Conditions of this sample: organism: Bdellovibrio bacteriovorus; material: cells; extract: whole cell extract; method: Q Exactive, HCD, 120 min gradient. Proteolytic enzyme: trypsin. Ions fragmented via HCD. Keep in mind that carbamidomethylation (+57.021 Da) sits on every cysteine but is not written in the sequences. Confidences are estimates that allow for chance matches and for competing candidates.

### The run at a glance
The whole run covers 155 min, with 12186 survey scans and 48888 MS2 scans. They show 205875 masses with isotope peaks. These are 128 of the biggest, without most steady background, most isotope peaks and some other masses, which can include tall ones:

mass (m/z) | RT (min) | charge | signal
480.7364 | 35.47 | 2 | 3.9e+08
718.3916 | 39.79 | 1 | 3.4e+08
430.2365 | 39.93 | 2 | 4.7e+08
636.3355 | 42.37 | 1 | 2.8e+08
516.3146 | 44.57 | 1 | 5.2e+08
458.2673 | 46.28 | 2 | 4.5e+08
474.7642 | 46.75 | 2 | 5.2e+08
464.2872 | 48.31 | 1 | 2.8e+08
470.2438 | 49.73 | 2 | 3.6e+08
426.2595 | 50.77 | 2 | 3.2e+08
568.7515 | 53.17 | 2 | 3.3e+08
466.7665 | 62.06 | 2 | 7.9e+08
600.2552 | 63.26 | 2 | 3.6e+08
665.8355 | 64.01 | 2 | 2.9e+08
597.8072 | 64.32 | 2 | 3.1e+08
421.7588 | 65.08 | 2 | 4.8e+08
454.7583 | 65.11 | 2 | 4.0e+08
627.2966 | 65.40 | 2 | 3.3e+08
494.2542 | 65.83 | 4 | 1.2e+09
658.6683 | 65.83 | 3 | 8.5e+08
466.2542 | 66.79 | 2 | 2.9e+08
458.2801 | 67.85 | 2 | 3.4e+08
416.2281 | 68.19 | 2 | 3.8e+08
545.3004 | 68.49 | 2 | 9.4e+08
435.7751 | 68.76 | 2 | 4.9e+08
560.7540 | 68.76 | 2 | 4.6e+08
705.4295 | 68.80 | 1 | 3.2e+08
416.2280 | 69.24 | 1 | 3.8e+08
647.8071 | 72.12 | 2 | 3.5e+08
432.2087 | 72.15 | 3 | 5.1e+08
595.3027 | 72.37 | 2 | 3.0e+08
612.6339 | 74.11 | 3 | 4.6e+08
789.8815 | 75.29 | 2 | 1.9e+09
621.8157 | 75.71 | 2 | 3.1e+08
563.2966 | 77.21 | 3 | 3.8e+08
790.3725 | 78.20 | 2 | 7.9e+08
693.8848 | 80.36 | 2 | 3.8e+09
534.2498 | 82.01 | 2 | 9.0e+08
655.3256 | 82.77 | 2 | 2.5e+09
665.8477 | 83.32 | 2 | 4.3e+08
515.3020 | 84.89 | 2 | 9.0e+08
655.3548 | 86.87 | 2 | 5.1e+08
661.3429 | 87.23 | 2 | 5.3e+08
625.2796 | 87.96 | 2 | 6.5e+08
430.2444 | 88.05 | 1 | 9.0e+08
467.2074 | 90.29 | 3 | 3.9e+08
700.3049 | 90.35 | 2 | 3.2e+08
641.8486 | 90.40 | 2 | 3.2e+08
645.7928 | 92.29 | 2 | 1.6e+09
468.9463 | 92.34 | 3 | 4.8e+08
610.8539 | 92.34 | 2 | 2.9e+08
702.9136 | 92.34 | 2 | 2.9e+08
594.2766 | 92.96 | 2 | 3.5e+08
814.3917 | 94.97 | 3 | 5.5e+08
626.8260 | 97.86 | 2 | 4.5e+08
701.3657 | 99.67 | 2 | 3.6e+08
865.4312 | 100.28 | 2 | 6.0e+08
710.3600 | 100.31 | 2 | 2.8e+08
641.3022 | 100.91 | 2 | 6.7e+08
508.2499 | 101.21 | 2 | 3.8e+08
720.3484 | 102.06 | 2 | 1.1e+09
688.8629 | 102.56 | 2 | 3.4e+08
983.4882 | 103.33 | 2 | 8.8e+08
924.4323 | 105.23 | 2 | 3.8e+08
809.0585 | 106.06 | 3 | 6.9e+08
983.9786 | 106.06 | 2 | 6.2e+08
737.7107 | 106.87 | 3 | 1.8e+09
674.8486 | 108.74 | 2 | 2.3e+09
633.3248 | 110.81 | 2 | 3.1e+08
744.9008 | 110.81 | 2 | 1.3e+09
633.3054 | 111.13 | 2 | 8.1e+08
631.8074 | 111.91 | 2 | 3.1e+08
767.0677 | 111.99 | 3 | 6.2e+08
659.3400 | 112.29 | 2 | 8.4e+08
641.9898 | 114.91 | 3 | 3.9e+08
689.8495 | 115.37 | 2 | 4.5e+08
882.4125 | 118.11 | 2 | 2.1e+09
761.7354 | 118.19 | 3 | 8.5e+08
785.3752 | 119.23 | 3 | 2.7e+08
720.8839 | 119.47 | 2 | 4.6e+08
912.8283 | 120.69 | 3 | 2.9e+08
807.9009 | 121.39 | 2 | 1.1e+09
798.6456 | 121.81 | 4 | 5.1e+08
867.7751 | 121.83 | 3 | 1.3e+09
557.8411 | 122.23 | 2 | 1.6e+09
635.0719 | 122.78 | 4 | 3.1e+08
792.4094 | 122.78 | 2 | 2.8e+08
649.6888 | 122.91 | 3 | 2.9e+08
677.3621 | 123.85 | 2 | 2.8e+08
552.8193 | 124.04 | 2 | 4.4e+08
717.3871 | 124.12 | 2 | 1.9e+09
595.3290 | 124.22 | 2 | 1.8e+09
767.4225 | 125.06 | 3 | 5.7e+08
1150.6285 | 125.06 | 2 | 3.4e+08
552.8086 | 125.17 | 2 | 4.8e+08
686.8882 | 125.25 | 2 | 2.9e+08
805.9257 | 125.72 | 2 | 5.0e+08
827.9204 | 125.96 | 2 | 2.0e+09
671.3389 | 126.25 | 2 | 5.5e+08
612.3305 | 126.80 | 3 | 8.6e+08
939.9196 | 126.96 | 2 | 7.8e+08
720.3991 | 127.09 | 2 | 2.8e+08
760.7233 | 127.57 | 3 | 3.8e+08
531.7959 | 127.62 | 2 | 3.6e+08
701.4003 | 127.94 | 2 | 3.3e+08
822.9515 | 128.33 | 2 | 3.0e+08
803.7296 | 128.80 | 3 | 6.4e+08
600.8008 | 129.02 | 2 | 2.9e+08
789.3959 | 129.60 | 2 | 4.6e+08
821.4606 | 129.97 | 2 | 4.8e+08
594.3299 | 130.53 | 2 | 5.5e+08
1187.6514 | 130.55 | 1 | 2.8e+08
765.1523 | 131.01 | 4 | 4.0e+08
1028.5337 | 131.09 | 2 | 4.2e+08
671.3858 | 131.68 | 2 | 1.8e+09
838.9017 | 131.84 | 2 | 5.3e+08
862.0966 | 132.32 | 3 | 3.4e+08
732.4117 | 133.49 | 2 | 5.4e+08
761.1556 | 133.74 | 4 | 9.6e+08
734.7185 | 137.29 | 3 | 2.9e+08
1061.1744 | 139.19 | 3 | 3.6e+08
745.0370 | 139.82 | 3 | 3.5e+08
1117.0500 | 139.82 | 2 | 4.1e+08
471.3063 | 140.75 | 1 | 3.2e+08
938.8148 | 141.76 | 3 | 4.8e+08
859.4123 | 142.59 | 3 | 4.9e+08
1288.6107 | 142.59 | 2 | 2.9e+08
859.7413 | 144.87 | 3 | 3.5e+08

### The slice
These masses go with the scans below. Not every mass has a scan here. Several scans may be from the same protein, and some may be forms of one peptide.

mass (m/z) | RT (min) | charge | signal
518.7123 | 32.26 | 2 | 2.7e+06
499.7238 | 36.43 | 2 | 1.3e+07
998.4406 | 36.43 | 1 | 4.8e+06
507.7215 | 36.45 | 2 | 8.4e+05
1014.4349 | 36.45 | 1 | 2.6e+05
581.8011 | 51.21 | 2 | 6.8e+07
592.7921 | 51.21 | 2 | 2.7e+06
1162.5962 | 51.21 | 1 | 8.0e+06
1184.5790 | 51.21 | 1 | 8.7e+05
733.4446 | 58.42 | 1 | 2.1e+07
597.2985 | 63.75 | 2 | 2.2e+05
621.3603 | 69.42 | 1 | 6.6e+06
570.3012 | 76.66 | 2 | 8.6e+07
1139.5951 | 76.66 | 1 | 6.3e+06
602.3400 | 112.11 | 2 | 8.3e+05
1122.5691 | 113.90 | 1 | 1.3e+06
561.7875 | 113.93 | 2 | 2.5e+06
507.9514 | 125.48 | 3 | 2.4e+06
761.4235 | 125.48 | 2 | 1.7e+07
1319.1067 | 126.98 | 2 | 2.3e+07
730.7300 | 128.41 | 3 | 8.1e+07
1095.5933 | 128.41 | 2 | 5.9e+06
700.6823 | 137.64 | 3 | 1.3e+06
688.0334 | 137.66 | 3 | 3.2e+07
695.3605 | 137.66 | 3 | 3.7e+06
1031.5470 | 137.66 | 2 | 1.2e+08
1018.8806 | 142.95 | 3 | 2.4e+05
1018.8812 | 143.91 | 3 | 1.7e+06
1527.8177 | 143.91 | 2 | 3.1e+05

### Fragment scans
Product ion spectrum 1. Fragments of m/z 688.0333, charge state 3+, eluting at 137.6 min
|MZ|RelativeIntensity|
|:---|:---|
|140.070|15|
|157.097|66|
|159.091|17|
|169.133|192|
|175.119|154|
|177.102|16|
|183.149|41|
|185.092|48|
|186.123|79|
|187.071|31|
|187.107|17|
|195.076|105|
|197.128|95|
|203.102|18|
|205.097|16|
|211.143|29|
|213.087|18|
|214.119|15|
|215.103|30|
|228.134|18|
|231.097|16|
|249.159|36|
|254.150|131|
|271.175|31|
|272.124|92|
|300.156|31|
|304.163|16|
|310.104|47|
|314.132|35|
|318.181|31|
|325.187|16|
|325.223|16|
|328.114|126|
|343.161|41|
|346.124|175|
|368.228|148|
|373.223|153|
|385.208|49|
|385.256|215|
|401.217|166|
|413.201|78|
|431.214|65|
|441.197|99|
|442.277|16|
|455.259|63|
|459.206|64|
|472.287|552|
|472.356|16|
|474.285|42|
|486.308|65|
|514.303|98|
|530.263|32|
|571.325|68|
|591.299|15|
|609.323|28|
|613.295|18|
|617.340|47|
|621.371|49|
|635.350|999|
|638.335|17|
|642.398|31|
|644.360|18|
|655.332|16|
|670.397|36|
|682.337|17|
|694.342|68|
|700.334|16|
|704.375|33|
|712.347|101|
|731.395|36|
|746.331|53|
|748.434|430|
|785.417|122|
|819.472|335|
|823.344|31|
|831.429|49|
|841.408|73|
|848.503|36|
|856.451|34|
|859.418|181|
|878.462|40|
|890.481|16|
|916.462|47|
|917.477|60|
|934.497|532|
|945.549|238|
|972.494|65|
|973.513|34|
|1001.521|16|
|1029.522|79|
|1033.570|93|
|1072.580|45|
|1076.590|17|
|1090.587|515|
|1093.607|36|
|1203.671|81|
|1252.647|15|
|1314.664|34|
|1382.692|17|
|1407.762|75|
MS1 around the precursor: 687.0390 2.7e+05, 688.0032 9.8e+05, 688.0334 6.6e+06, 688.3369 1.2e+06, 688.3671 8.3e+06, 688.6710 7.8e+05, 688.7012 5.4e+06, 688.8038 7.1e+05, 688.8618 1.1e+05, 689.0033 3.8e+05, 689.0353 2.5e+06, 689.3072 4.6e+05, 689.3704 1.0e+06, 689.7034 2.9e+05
Labelled peaks: 175.119 = y1+ +R, 385.256 = y3+ +PI, 472.287 = y4+ +S, 635.350 = y5+ +Y, 318.181 = y5++, 748.434 = y6+ +L, 819.472 = y7+ +A, 934.497 = y8+ +D, 1033.570 = y9+ +V, 1090.587 = y10+ +G, 1203.671 = y11+ +I, 1407.762 = y13+ +GF, 231.097 = b2+ +ET, 346.124 = b3+ +D, 459.206 = b4+ +L, 655.332 = b6+ +PV, 712.347 = b7+ +G, 859.418 = b8+ +F, 972.494 = b9+ +I, 1029.522 = b10+ +G, 1314.664 = b13+ +VDA, 271.175 = y2-NH3+, 368.228 = y3-NH3+, 455.259 = y4-NH3+, 228.134 = y4-NH3++, 617.340 = y5-H2O+, 917.477 = y8-NH3+, 1072.580 = y10-H2O+, 213.087 = b2-H2O+, 328.114 = b3-H2O+, 441.197 = b4-H2O+, 694.342 = b7-H2O+, 841.408 = b8-H2O+, 203.102 = a2+, 431.214 = a4+, 831.429 = a8+, 157.097 = int VG, 169.133 = int PV-CO, 177.102 = int GF-CO, 183.149 = int LP-CO, 185.092 = int SP, 187.071 = int DA, 187.107 = int VD-CO, 197.128 = int PV, 205.097 = int GF, 211.143 = int LP, 215.103 = int VD, 254.150 = int PVG, 272.124 = int GVD, 300.156 = int DAL, 304.163 = int VGF, 343.161 = int GVDA, 385.208 = int IGVD, 401.217 = int PVGF, 514.303 = int PVGFI, 571.325 = int PVGFIG
Peptide call: ETDLPVGFIGVDALYSPIR, 99%
Protein: DNA-directed RNA polymerase subunit alpha (rpoA, Q6MJ36)

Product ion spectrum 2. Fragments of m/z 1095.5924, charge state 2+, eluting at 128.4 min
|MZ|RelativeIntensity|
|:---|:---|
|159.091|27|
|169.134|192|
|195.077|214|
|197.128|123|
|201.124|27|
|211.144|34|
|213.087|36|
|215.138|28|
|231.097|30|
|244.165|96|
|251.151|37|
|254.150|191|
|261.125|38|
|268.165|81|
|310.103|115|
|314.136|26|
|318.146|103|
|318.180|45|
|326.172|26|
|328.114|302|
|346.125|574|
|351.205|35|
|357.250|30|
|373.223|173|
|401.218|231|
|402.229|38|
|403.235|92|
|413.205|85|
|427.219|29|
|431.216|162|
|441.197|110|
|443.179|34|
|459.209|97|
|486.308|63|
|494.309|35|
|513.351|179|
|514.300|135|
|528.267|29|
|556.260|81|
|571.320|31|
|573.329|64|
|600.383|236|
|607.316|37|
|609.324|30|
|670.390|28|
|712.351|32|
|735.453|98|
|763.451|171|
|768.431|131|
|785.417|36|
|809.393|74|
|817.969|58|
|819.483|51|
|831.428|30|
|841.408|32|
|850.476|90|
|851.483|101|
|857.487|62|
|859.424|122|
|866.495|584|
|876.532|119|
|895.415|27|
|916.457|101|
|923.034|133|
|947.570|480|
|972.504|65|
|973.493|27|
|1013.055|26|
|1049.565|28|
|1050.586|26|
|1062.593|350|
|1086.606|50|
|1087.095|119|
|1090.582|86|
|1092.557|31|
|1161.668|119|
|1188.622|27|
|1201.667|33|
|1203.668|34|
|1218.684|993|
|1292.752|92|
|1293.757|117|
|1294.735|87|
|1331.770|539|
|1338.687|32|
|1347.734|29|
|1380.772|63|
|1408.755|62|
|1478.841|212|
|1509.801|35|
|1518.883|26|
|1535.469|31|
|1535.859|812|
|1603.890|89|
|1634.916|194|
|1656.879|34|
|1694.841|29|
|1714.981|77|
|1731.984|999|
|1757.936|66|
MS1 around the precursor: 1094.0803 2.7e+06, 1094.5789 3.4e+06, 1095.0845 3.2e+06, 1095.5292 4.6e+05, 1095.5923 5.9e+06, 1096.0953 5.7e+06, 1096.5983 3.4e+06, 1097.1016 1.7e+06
Relative to scan 1, the neutral mass is about 128.09 Da heavier. Shared peaks include scan 1's b2+, b3+, b4+, b7+, b8+ and b9+. Shifted by that mass: that scan's y3+ to 513.351 (y4+ here), y4+ to 600.383 (y5+ here), y5+ to 763.451 (y6+ here), y6+ to 876.532 (y7+ here), y7+ to 947.570 (y8+ here).
Labelled peaks: 513.351 = y4+, 600.383 = y5+ +S, 763.451 = y6+ +Y, 876.532 = y7+ +L, 947.570 = y8+ +A, 1062.593 = y9+ +D, 1161.668 = y10+ +V, 1218.684 = y11+ +G, 1331.770 = y12+ +I, 1478.841 = y13+ +F, 1535.859 = y14+ +G, 768.431 = y14++, 1634.916 = y15+ +V, 817.969 = y15++, 1731.984 = y16+ +P, 866.495 = y16++, 923.034 = y17++ +L, 231.097 = b2+ +ET, 346.125 = b3+ +D, 459.209 = b4+ +L, 556.260 = b5+ +P, 712.351 = b7+ +VG, 859.424 = b8+ +F, 972.504 = b9+ +I, 1201.667 = y11-NH3+, 857.487 = y16-H2O++, 213.087 = b2-H2O+, 328.114 = b3-H2O+, 441.197 = b4-H2O+, 841.408 = b8-H2O+, 431.216 = a4+, 528.267 = a5+, 831.428 = a8+, 169.134 = int PV-CO, 197.128 = int PV, 211.144 = int LP, 254.150 = int PVG, 318.180 = int GFI, 326.172 = int DLP, 401.218 = int PVGF, 427.219 = int TDLP, 514.300 = int PVGFI, 571.320 = int PVGFIG
Peptide call: ETDLPVGFIGVDALYSPIRK, 99%
Protein: DNA-directed RNA polymerase subunit alpha (rpoA, Q6MJ36)

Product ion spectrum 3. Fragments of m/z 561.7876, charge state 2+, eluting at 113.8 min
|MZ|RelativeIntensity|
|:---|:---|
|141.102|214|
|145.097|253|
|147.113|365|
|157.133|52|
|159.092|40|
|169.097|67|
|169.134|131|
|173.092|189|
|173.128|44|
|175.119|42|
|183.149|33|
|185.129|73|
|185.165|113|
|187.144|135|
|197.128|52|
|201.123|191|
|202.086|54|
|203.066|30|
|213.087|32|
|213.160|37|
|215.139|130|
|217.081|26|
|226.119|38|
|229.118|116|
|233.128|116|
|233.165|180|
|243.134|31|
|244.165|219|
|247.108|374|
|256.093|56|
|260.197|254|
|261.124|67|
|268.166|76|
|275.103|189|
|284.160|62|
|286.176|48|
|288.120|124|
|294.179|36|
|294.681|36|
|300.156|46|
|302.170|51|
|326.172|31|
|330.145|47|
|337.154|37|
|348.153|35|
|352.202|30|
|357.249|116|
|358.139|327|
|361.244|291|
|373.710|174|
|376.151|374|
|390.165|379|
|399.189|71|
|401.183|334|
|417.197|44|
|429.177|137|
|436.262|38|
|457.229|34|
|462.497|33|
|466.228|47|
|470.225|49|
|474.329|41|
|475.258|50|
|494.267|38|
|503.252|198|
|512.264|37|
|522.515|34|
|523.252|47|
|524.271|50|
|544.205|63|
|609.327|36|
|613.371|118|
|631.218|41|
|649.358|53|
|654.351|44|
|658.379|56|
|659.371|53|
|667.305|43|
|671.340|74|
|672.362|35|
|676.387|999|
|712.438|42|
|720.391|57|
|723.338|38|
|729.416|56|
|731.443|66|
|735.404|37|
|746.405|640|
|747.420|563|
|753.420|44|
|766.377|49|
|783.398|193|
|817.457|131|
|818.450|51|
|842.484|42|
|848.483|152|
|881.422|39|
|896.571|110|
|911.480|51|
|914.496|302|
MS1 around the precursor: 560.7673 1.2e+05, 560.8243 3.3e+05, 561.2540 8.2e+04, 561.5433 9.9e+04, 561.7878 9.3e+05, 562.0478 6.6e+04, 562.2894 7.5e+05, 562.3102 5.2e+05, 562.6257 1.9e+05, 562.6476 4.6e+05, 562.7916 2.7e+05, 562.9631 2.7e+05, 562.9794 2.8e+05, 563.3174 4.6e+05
Labelled peaks: 147.113 = y1+ +K, 260.197 = y2+ +L, 361.244 = y3+ +T, 474.329 = y4+ +L, 676.387 = y6+ +DS, 747.420 = y7+ +A, 275.103 = b2+ +[Gln->pyro-Glu]-QY, 376.151 = b3+ +T, 658.379 = y6-H2O+, 729.416 = y7-H2O+, 358.139 = b3-H2O+, 429.177 = b4-H2O+, 544.205 = b5-H2O+, 247.108 = a2+, 348.153 = a3+, 284.160 = int SLT-H2O, 288.120 = int TAD, 302.170 = int SLT, 417.197 = int DSLT
Peptide call: [Gln->pyro-Glu]-QYTADSLTLK, 99%
Protein: DNA-directed RNA polymerase subunit alpha (rpoA, Q6MJ36)

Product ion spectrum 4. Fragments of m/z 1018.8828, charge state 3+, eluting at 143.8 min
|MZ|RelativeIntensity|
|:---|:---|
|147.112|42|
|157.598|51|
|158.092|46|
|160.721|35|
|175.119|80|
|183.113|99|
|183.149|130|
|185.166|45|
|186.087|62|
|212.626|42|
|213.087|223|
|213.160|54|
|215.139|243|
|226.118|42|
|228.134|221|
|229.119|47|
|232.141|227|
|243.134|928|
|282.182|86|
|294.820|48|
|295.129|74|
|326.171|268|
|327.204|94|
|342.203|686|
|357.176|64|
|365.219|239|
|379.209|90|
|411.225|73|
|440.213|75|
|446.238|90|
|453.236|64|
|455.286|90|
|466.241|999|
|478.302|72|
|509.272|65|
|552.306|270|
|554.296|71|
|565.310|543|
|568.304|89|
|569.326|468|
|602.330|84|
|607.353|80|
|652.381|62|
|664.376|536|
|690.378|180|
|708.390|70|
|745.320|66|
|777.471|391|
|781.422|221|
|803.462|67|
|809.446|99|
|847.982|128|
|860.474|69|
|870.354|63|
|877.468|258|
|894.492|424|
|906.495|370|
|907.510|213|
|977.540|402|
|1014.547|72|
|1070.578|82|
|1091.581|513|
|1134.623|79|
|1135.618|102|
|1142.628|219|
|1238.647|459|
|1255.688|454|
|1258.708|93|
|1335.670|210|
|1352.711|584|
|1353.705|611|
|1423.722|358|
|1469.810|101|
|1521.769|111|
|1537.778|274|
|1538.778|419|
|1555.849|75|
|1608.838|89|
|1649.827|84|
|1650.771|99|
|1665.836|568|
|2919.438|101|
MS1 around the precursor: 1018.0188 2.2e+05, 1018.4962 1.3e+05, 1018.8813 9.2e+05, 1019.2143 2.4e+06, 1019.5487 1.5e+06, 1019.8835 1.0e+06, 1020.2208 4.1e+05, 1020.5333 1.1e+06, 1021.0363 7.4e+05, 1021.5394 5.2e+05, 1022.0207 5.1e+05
Labelled peaks: 175.119 = y1+ +R, 232.141 = y2+ +G, 379.209 = y3+ +F, 466.241 = y4+ +S, 565.310 = y5+ +V, 664.376 = y6+ +V, 777.471 = y7+ +I, 906.495 = y8+ +E, 977.540 = y9+ +A, 1091.581 = y10+ +N, 1238.647 = y11+ +F, 1352.711 = y12+ +N, 1423.722 = y13+ +A, 1537.778 = y14+ +N, 1608.838 = y15+ +A, 1665.836 = y16+ +G, 243.134 = b2+ +IE, 342.203 = b3+ +V, 455.286 = b4+ +L, 569.326 = b5+ +N, 781.422 = b7+ +PD, 894.492 = b8+ +L, 158.092 = y1-NH3+, 1335.670 = y12-NH3+, 552.306 = b5-NH3+, 877.468 = b8-NH3+, 1258.708 = b12-H2O+, 215.139 = a2+, 185.166 = int VL-CO, 186.087 = int AN, 213.087 = int PD, 213.160 = int VL, 228.134 = int LN, 229.119 = int EV, 282.182 = int PIA, 326.171 = int PDL, 327.204 = int VLN, 440.213 = int LNPD, 1353.705 = y12+ isotope, 1538.778 = y14+ isotope
Peptide call: IEVLNPDLPIATLGANANFNAEIVVSFGR, 99%
Protein: DNA-directed RNA polymerase subunit alpha (rpoA, Q6MJ36)

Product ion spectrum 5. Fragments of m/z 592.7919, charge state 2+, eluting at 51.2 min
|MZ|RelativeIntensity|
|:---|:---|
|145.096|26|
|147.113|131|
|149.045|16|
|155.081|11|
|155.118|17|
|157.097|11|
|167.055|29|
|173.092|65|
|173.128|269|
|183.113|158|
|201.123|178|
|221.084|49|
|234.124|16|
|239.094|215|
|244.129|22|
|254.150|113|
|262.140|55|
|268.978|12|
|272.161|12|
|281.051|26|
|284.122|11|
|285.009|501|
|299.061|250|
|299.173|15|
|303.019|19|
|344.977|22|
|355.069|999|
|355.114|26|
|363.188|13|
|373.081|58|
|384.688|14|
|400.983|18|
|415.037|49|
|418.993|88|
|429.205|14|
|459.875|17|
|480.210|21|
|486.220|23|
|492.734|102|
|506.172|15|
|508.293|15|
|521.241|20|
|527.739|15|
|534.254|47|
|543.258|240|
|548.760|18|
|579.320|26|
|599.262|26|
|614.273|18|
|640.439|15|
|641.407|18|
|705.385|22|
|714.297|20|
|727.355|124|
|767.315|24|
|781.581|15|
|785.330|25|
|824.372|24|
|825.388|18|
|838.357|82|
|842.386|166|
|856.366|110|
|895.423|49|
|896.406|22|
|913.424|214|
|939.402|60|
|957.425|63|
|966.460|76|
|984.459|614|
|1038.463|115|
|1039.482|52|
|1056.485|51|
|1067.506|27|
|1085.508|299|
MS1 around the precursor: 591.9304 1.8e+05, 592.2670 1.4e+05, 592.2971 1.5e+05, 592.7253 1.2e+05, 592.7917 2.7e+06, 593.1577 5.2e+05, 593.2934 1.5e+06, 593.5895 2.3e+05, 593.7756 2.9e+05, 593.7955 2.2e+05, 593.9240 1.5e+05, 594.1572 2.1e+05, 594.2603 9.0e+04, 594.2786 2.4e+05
Labelled peaks: 147.113 = y1+ +K, 284.122 = y2+ +D[Cation:Na], 486.220 = y4+ +TT, 614.273 = y5+ +Q, 727.355 = y6+ +I, 842.386 = y7+ +D, 913.424 = y8+ +A, 984.459 = y9+ +A, 492.734 = y9++, 1085.508 = y10+ +T, 543.258 = y10++, 201.123 = b2+ +VT, 272.161 = b3+ +A, 1038.463 = b10+, 824.372 = y7-H2O+, 896.406 = y8-NH3+, 1067.506 = y10-H2O+, 534.254 = y10-H2O++, 183.113 = b2-H2O+, 254.150 = b3-H2O+, 173.128 = a2+, 145.096 = int TA-CO, 155.081 = int TA-H2O, 173.092 = int TA, 244.129 = int TAA
Peptide call: VTAADIQTTDK + a sodium ion in place of a proton (+21.982 Da) (site open), 90%
Protein: DNA-directed RNA polymerase subunit alpha (rpoA, Q6MJ36)

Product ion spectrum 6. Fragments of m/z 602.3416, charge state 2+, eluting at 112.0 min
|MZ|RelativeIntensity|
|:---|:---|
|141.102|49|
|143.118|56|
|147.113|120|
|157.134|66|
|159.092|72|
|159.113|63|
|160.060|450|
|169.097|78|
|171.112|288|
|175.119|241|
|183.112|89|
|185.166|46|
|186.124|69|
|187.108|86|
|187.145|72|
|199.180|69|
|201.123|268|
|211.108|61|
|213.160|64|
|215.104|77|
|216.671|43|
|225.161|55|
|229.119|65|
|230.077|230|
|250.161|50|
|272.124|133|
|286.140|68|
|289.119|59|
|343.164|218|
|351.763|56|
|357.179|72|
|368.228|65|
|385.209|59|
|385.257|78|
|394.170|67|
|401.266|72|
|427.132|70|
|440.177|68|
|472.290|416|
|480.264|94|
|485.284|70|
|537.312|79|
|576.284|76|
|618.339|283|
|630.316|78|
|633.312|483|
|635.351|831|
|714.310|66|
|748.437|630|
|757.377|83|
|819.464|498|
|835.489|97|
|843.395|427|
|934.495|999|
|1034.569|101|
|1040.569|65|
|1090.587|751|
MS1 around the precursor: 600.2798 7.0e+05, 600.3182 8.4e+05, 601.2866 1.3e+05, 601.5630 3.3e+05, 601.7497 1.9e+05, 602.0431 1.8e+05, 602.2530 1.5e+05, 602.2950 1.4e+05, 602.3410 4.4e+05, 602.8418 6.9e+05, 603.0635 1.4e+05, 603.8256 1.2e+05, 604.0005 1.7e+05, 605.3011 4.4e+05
Against scan 1, this peptide measures about 858.41 Da lighter. Recurring here: scan 1's y1+, y3+, y4+, y5+, y6+, y7+, y8+ and y10+. Shifted by that mass: that scan's b10+ to 171.112 (b2+ here).
Labelled peaks: 175.119 = y1+ +R, 385.257 = y3+ +PI, 472.290 = y4+ +S, 635.351 = y5+ +Y, 748.437 = y6+ +L, 819.464 = y7+ +A, 934.495 = y8+ +D, 1090.587 = y10+ +GV, 171.112 = b2+ +IG, 385.209 = b4+ +VD, 368.228 = y3-NH3+, 143.118 = a2+, 187.108 = int VD-CO, 215.104 = int VD, 272.124 = int GVD, 286.140 = int VDA, 343.164 = int GVDA
Peptide call: IGVDALYSPIR, 99%
Protein: DNA-directed RNA polymerase subunit alpha (rpoA, Q6MJ36)

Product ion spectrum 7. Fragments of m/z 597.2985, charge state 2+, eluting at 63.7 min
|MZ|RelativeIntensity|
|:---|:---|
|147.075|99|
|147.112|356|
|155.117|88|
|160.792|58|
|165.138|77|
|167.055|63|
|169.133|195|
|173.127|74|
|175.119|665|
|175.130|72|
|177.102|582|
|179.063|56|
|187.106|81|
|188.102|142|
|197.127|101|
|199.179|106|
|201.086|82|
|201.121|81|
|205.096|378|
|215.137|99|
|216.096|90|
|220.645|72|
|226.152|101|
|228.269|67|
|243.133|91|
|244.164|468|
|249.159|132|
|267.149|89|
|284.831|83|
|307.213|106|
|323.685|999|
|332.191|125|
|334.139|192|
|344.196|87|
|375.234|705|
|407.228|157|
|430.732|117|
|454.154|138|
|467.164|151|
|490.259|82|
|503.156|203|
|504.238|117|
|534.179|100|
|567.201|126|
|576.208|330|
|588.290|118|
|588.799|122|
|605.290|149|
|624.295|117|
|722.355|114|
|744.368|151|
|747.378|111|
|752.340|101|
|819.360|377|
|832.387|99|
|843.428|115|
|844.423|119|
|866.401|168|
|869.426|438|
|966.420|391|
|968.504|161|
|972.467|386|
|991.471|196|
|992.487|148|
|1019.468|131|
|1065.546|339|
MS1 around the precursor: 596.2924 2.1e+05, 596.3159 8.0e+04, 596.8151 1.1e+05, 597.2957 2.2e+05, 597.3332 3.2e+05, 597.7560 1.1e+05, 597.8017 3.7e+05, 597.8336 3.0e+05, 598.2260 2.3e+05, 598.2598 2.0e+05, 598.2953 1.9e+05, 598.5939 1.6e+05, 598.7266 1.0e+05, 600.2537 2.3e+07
Labelled peaks: 175.119 = y1+ +R, 375.234 = y3+ +SL, 490.259 = y4+ +D, 323.685 = y5++ +R, 430.732 = y7++ +VD, 205.096 = b2+ +GF, 334.139 = b3+ +E, 819.360 = b7+, 1019.468 = b9+ +SL, 744.368 = y6-NH3+, 843.428 = y7-NH3+, 972.467 = y8-NH3+, 177.102 = a2+, 588.290 = p-H2O++, 173.127 = int SL-CO, 201.121 = int SL
Peptide call: GFEVDRDSLR, 99%
Protein: DNA-directed RNA polymerase subunit alpha (rpoA, Q6MJ36)

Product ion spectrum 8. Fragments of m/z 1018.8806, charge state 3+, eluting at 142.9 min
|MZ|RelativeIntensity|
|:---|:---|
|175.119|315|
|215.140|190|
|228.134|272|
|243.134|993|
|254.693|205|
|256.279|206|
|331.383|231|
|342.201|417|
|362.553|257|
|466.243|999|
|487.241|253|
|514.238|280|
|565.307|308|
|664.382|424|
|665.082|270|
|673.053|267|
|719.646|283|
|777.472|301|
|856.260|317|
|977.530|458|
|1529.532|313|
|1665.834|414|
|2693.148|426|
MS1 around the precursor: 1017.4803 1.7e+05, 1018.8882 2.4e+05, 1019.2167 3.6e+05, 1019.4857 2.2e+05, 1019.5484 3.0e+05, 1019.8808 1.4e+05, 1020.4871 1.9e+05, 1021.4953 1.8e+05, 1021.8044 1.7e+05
The same precursor as scan 4. Recurring here: scan 4's b3+, y1+, y4+, y5+, y6+, y7+, y9+ and y16+.
Labelled peaks: 175.119 = y1+ +R, 466.243 = y4+ +SFG, 565.307 = y5+ +V, 664.382 = y6+ +V, 777.472 = y7+ +I, 977.530 = y9+ +AE, 1665.834 = y16+, 243.134 = b2+ +IE, 342.201 = b3+ +V, 215.140 = a2+, 228.134 = int LN
Peptide call: IEVLNPDLPIATLGANANFNAEIVVSFGR, 90%
Protein: DNA-directed RNA polymerase subunit alpha (rpoA, Q6MJ36)

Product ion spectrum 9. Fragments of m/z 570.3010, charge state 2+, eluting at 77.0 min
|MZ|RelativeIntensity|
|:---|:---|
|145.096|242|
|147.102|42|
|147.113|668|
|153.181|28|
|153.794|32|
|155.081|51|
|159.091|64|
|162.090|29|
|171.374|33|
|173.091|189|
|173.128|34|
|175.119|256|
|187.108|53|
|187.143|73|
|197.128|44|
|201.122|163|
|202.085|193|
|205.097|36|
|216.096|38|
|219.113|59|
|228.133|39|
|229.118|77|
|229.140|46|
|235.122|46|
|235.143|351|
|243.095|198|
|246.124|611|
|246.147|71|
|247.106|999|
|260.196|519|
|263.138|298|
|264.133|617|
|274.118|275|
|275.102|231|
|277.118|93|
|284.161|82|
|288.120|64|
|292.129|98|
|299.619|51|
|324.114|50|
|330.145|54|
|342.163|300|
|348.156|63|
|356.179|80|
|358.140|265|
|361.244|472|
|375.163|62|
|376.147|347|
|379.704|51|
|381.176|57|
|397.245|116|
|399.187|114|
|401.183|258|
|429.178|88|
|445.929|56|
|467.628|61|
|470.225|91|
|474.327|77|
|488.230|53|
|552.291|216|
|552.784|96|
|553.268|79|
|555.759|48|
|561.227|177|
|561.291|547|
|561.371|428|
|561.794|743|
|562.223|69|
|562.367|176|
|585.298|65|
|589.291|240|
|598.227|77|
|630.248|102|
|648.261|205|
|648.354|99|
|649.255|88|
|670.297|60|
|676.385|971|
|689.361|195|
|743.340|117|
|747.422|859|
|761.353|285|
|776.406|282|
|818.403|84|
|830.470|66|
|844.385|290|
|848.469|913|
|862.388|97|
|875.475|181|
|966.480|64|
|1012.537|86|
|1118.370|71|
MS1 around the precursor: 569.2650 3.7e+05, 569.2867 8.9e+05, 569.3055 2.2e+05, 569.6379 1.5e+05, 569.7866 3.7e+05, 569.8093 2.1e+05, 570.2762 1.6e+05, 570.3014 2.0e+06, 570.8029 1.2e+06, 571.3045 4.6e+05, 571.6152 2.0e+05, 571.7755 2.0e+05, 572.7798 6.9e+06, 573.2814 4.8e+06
Relative to scan 3, this peptide measures about 17.03 Da heavier. Shared peaks include that scan's y1+, y2+, y3+, y4+, y6+ and y7+. Moved by the same mass: that scan's b2+ to 292.129.
Labelled peaks: 147.113 = y1+ +K, 260.196 = y2+ +L, 361.244 = y3+ +T, 474.327 = y4+ +L, 676.385 = y6+ +DS, 747.422 = y7+ +A, 848.469 = y8+ +T, 292.129 = b2+ +QY, 274.118 = b2-H2O+, 275.102 = b2-NH3+, 375.163 = b3-H2O+, 376.147 = b3-NH3+, 561.227 = b5-H2O+, 648.261 = b6-H2O+, 862.388 = b8-H2O+, 264.133 = a2+, 561.291 = p-H2O++, 145.096 = int TA-CO, 155.081 = int TA-H2O, 173.091 = int TA, 173.128 = int SL-CO, 201.122 = int SL, 288.120 = int TAD, 561.794 = p-H2O++ isotope
Peptide call: QYTADSLTLK, 99%
Protein: DNA-directed RNA polymerase subunit alpha (rpoA, Q6MJ36)

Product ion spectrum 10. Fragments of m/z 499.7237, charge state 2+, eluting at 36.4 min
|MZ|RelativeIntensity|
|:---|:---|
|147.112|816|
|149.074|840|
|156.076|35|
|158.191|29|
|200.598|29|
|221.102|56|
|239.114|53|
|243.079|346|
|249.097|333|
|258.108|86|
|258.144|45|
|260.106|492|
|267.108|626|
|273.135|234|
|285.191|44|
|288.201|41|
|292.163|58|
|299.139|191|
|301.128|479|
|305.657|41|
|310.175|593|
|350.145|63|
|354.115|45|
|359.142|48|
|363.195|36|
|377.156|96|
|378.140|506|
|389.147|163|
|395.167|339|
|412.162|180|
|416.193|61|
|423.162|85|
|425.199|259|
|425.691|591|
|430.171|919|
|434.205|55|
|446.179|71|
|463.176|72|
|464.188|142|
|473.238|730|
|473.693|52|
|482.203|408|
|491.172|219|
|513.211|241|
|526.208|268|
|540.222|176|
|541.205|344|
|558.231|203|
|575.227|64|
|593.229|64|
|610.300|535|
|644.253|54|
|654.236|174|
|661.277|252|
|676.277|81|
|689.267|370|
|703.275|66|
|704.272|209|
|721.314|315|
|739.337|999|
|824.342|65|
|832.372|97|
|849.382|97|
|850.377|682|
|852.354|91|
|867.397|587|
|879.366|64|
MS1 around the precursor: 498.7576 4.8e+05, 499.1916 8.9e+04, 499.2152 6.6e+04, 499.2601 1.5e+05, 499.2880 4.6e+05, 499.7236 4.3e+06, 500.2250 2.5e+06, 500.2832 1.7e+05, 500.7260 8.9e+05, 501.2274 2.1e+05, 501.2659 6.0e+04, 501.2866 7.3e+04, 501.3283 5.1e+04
Labelled peaks: 147.112 = y1+ +K, 310.175 = y2+ +Y, 473.238 = y3+ +Y, 610.300 = y4+ +H, 305.657 = y4++, 739.337 = y5+ +E, 867.397 = y6+ +Q, 434.205 = y6++, 260.106 = b2+ +MQ, 389.147 = b3+ +E, 526.208 = b4+ +H, 689.267 = b5+ +Y, 292.163 = y2-H2O+, 849.382 = y6-H2O+, 850.377 = y6-NH3+, 425.199 = y6-H2O++, 425.691 = y6-NH3++, 243.079 = b2-NH3+, 661.277 = a5+, 239.114 = int EH-CO, 249.097 = int EH-H2O, 258.108 = int QE, 267.108 = int EH, 273.135 = int HY-CO, 301.128 = int HY, 377.156 = int QEH-H2O, 395.167 = int QEH, 412.162 = int EHY-H2O, 430.171 = int EHY, 558.231 = int QEHY
Peptide call: MQEHYYK, 99%
Protein: DNA-directed RNA polymerase subunit alpha (rpoA, Q6MJ36)

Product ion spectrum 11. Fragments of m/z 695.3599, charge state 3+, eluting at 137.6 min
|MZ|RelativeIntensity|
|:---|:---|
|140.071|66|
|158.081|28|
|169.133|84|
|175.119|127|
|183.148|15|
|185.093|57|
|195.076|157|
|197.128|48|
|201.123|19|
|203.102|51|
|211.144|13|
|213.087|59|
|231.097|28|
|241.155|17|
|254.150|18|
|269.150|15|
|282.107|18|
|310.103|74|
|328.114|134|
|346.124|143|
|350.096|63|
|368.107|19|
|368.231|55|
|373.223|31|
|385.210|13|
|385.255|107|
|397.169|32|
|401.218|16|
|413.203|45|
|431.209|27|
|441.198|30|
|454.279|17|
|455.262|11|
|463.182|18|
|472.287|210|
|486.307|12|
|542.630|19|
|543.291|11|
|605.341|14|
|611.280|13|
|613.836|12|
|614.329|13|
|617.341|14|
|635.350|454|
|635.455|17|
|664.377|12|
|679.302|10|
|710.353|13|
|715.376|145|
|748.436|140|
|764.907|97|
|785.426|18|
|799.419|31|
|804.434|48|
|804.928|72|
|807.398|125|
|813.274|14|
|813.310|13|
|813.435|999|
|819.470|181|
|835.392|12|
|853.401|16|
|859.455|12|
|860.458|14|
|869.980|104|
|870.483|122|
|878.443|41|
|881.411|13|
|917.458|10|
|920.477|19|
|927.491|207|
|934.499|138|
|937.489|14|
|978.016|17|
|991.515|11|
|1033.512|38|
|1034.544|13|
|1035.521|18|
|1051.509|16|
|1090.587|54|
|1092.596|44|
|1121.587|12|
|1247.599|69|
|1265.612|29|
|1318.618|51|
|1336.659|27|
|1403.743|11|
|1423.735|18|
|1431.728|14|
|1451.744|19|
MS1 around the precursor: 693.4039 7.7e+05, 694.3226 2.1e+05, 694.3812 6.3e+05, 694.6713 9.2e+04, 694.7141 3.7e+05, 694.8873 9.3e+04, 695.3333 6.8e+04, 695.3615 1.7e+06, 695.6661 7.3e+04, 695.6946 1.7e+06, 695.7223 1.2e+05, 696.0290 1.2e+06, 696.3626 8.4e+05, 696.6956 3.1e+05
Labelled peaks: no ion series assigned
Peptide call: no confident match

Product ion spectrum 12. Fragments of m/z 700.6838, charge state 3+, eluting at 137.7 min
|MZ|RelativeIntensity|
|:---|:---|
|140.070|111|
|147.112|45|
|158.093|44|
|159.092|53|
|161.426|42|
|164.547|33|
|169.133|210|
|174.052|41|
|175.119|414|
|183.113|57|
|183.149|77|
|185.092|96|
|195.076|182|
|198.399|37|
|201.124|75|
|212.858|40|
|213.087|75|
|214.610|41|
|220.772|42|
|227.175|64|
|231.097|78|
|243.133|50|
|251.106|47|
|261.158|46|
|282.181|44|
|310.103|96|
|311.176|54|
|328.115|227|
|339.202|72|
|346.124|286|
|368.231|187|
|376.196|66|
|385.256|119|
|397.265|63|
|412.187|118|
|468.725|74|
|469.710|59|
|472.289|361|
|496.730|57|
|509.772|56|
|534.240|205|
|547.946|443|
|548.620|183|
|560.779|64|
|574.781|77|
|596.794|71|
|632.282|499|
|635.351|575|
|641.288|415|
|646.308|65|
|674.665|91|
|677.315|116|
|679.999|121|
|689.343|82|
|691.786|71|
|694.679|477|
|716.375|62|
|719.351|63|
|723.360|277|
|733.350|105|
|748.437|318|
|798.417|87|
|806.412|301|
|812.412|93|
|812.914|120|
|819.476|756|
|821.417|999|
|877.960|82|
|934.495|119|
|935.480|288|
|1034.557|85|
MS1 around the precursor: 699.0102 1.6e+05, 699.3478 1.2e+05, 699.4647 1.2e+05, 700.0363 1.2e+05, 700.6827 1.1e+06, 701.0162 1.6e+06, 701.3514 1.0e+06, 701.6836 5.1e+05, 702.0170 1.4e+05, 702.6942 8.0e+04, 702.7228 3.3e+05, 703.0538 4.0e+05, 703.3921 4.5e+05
Against scan 1, this peptide measures about 37.95 Da heavier. Recurring here: that scan's b2+, b3+, y1+, y3+, y4+, y5+, y6+ and y7+.
Labelled peaks: 175.119 = y1+ +R, 385.256 = y3+ +PI, 472.289 = y4+ +S, 635.351 = y5+ +Y, 748.437 = y6+ +L, 819.476 = y7+ +A, 723.360 = y13++, 821.417 = y15++ +PV, 877.960 = y16++ +L, 935.480 = y17++ +D, 231.097 = b2+ +ET, 346.124 = b3+ +D, 158.093 = y1-NH3+, 368.231 = y3-NH3+, 812.412 = y15-H2O++, 812.914 = y15-NH3++, 213.087 = b2-H2O+, 328.115 = b3-H2O+, 694.679 = p-H2O+++, 185.092 = int SP, 261.158 = int FI
Peptide call: ETDLPVGFIGVDALYSPIR with a calcium ion in place of two protons (+37.947 Da); the site is not settled, 90%
Protein: DNA-directed RNA polymerase subunit alpha (rpoA, Q6MJ36)

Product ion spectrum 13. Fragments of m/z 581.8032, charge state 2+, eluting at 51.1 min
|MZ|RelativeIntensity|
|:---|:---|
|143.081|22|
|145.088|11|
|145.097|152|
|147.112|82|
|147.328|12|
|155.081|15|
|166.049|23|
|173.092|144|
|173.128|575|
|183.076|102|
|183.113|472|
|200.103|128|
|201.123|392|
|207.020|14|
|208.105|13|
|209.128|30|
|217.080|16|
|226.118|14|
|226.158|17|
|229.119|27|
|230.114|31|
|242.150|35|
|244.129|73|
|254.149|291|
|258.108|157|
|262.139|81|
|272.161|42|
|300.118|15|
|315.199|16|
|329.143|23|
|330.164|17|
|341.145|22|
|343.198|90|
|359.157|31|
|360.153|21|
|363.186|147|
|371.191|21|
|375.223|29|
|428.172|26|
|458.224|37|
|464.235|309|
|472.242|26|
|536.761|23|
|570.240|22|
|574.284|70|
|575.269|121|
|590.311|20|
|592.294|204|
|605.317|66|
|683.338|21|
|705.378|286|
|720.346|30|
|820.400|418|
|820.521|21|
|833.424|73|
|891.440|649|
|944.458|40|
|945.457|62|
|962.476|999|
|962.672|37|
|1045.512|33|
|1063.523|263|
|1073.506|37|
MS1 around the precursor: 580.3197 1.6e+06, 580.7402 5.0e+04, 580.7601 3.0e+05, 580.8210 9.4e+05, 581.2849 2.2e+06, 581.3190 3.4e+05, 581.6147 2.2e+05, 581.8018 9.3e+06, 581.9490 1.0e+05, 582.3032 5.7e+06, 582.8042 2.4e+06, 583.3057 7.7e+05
Against scan 5, this peptide measures about 21.98 Da lighter. Recurring here: that scan's b2+, b3+ and y1+. Shifted by that mass: scan 5's y2+ to 262.139, y4+ to 464.235, y5+ to 592.294, y6+ to 705.378, y7+ to 820.400.
Labelled peaks: 147.112 = y1+ +K, 262.139 = y2+ +D, 363.186 = y3+ +T, 464.235 = y4+ +T, 592.294 = y5+ +Q, 705.378 = y6+ +I, 820.400 = y7+ +D, 891.440 = y8+ +A, 962.476 = y9+ +A, 1063.523 = y10+ +T, 201.123 = b2+ +VT, 272.161 = b3+ +A, 343.198 = b4+ +A, 458.224 = b5+ +D, 244.129 = y2-H2O+, 574.284 = y5-H2O+, 575.269 = y5-NH3+, 944.458 = y9-H2O+, 945.457 = y9-NH3+, 1045.512 = y10-H2O+, 183.113 = b2-H2O+, 254.149 = b3-H2O+, 173.128 = a2+, 143.081 = int AA, 145.097 = int TA-CO, 155.081 = int TA-H2O, 173.092 = int TA, 217.080 = int TD, 229.119 = int DI, 230.114 = int QT, 242.150 = int IQ, 258.108 = int AAD, 359.157 = int TAAD, 371.191 = int AADI
Peptide call: VTAADIQTTDK, 99%
Protein: DNA-directed RNA polymerase subunit alpha (rpoA, Q6MJ36)

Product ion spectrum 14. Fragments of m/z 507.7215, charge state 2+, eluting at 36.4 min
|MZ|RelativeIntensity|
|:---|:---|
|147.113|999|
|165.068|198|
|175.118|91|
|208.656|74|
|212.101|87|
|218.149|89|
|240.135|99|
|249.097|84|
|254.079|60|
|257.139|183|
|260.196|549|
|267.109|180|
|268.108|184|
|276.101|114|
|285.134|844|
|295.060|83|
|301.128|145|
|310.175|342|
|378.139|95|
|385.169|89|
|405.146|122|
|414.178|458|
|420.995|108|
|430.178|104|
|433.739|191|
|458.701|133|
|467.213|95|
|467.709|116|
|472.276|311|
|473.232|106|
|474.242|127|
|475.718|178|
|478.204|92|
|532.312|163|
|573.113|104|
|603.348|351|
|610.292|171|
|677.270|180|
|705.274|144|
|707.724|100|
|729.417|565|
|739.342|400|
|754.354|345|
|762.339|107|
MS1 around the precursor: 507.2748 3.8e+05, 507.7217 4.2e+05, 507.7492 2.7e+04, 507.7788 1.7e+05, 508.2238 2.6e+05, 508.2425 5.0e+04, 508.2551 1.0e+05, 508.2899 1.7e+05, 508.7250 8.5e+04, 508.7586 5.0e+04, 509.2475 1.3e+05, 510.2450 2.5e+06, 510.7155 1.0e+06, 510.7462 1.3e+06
Relative to scan 10, the neutral mass is about 16.00 Da heavier. The peaks in common include scan 10's y1+, y2+, y3+, y4+ and y5+. Shifted by that mass: that scan's b2+ to 276.101, b3+ to 405.146, b5+ to 705.274.
Labelled peaks: 147.113 = y1+ +K, 310.175 = y2+ +Y, 473.232 = y3+ +Y, 610.292 = y4+ +H, 739.342 = y5+ +E, 276.101 = b2+ +M[Oxidation]Q, 405.146 = b3+ +E, 705.274 = b5+ +HY, 212.101 = b2-CH4SO+, 478.204 = b4-CH4SO+, 677.270 = a5+, 475.718 = p-CH4SO++
Peptide call: M[Oxidation]QEHYYK, 99%
Protein: DNA-directed RNA polymerase subunit alpha (rpoA, Q6MJ36)
Likely also present: FHEKPDLK, 2+, precursor 507.27. Ions: 260.196 = y2+, 285.134 = b2+, 414.178 = b3+, 472.276 = y4+, 729.417 = y6+, 754.354 = b6+

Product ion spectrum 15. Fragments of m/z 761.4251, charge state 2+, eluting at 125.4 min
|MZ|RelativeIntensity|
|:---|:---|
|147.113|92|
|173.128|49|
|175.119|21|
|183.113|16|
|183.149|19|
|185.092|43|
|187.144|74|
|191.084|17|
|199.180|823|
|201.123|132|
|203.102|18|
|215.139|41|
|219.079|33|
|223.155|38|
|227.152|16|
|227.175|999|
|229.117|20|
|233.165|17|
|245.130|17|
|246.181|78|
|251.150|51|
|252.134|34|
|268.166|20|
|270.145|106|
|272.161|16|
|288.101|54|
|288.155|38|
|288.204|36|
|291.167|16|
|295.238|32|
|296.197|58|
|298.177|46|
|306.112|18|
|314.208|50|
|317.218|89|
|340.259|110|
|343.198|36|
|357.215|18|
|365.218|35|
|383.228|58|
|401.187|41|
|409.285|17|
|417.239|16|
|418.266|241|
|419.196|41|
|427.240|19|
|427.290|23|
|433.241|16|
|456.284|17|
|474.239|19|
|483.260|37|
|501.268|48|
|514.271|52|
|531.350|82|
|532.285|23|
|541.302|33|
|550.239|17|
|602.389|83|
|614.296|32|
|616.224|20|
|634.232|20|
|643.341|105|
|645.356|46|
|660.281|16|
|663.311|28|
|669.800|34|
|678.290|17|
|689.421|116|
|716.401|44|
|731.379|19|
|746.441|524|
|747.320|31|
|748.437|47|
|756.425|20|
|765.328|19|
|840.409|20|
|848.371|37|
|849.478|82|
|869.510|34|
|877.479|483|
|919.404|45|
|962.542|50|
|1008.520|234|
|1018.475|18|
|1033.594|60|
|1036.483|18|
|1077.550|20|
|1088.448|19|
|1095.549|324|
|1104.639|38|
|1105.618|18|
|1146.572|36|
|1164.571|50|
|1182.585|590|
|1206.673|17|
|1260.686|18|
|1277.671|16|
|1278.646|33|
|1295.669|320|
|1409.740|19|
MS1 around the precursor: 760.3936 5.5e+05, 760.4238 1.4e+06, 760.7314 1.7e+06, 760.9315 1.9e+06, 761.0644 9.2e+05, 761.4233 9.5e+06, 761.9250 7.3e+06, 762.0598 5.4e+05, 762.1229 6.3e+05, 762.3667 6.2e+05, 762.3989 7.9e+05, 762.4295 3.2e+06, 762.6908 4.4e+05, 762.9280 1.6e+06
Labelled peaks: 147.113 = y1+ +K, 246.181 = y2+ +V, 317.218 = y3+ +A, 418.266 = y4+ +T, 531.350 = y5+ +I, 602.389 = y6+ +A, 689.421 = y7+ +S, 746.441 = y8+ +G, 877.479 = y9+ +M, 1008.520 = y10+ +M, 1095.549 = y11+ +S, 1182.585 = y12+ +S, 1295.669 = y13+ +L, 227.175 = b2+ +IL, 340.259 = b3+ +L, 427.290 = b4+ +S, 1077.550 = y11-H2O+, 1164.571 = y12-H2O+, 1278.646 = y13-NH3+, 409.285 = b4-H2O+, 199.180 = a2+, 173.128 = int LS-CO, 183.113 = int LS-H2O, 187.144 = int IT-CO, 191.084 = int SM-CO, 201.123 = int LS, 215.139 = int IT, 219.079 = int SM, 270.145 = int LSS-H2O, 272.161 = int SAI, 288.101 = int SSM-H2O, 288.155 = int LSS, 296.197 = int LLS-H2O, 306.112 = int SSM, 314.208 = int LLS, 357.215 = int AITA, 419.196 = int LSSM
Peptide call: ILLSSMMGSAITAVK, 99%
Protein: DNA-directed RNA polymerase subunit alpha (rpoA, Q6MJ36)

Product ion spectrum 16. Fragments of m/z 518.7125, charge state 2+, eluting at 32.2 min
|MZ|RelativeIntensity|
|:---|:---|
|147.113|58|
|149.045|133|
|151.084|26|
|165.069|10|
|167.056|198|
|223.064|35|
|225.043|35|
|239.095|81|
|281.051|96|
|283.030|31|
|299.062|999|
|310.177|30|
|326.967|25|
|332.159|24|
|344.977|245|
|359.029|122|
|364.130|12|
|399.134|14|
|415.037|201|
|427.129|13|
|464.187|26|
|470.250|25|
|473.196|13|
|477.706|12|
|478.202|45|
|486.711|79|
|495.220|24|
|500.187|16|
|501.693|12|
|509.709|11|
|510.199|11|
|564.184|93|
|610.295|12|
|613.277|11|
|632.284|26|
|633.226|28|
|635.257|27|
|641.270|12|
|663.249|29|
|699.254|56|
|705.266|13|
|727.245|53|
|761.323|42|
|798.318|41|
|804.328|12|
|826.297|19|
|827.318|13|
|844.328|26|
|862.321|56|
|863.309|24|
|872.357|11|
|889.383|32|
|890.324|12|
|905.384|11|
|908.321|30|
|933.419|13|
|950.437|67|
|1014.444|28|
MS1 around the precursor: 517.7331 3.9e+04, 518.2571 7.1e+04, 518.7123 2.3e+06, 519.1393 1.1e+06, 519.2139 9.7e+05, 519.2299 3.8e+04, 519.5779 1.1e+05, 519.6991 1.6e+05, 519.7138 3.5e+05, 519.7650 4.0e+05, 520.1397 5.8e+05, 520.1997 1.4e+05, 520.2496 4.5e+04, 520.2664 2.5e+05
Labelled peaks: 147.113 = y1+ +K, 310.177 = y2+ +Y, 610.295 = y4+ +HY, 761.323 = y5+ +E[Cation:Na], 889.383 = y6+ +Q, 427.129 = b3+ +M[Oxidation]QE[Cation:Na], 564.184 = b4+ +H, 727.245 = b5+ +Y, 364.130 = b5++, 890.324 = b6+ +Y, 872.357 = y6-NH3+, 500.187 = b4-CH4SO+, 663.249 = b5-CH4SO+, 399.134 = a3+, 699.254 = a5+, 862.321 = a6+, 486.711 = p-CH4SO++, 509.709 = p-H2O++, 510.199 = p-NH3++
Peptide call: M[Oxidation]QEHYYK, carrying a sodium ion in place of a proton (+21.982 Da) at an undetermined site, 40%
Protein: DNA-directed RNA polymerase subunit alpha (rpoA, Q6MJ36), if the peptide is right

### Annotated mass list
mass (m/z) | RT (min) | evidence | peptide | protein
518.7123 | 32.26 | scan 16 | M[Oxidation]QEHYYK, carrying a sodium ion in place of a proton (+21.982 Da) at an undetermined site (only a guess) | rpoA, if the peptide is right
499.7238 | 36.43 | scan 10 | MQEHYYK | rpoA
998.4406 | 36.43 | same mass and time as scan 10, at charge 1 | MQEHYYK | rpoA
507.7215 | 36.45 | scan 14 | M[Oxidation]QEHYYK | rpoA
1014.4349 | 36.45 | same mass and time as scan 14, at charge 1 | M[Oxidation]QEHYYK | rpoA
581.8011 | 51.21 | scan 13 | VTAADIQTTDK | rpoA
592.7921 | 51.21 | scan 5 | VTAADIQTTDK with a sodium ion in place of a proton (+21.982 Da) (unlocalised) | rpoA
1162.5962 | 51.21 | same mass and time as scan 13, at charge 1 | VTAADIQTTDK | rpoA
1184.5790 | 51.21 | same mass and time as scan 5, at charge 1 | VTAADIQTTDK, carrying a sodium ion in place of a proton (+21.982 Da) at an undetermined site | rpoA
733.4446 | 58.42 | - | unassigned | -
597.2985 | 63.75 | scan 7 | GFEVDRDSLR | rpoA
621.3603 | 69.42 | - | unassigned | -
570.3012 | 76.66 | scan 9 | QYTADSLTLK | rpoA
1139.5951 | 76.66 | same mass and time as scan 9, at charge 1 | QYTADSLTLK | rpoA
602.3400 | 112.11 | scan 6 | IGVDALYSPIR | rpoA
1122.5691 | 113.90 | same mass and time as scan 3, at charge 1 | [Gln->pyro-Glu]-QYTADSLTLK | rpoA
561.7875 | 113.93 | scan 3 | [Gln->pyro-Glu]-QYTADSLTLK | rpoA
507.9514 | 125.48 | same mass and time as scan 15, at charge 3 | ILLSSMMGSAITAVK | rpoA
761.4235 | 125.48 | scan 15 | ILLSSMMGSAITAVK | rpoA
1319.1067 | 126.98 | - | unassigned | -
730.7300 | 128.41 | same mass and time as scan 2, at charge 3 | ETDLPVGFIGVDALYSPIRK | rpoA
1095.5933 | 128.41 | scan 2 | ETDLPVGFIGVDALYSPIRK | rpoA
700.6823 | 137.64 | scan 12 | ETDLPVGFIGVDALYSPIR with a calcium ion in place of two protons (+37.947 Da); the site is not settled | rpoA
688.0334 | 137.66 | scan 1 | ETDLPVGFIGVDALYSPIR | rpoA
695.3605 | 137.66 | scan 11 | unassigned | -
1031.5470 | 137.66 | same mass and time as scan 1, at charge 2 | ETDLPVGFIGVDALYSPIR | rpoA
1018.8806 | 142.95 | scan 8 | IEVLNPDLPIATLGANANFNAEIVVSFGR | rpoA
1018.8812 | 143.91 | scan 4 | IEVLNPDLPIATLGANANFNAEIVVSFGR | rpoA
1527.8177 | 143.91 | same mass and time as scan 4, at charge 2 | IEVLNPDLPIATLGANANFNAEIVVSFGR | rpoA

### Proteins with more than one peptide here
- Scans 1, 2, 3, 4, 5, 6, 7, 8, 9, 10, 12, 13, 14 and 15: 9 peptides of DNA-directed RNA polymerase subunit alpha (rpoA, Q6MJ36). These scans cover residues 1-7, 17-26, 52-66, 98-107, 116-155 and 164-183 of its 343 residues. Scan 16 may belong here too.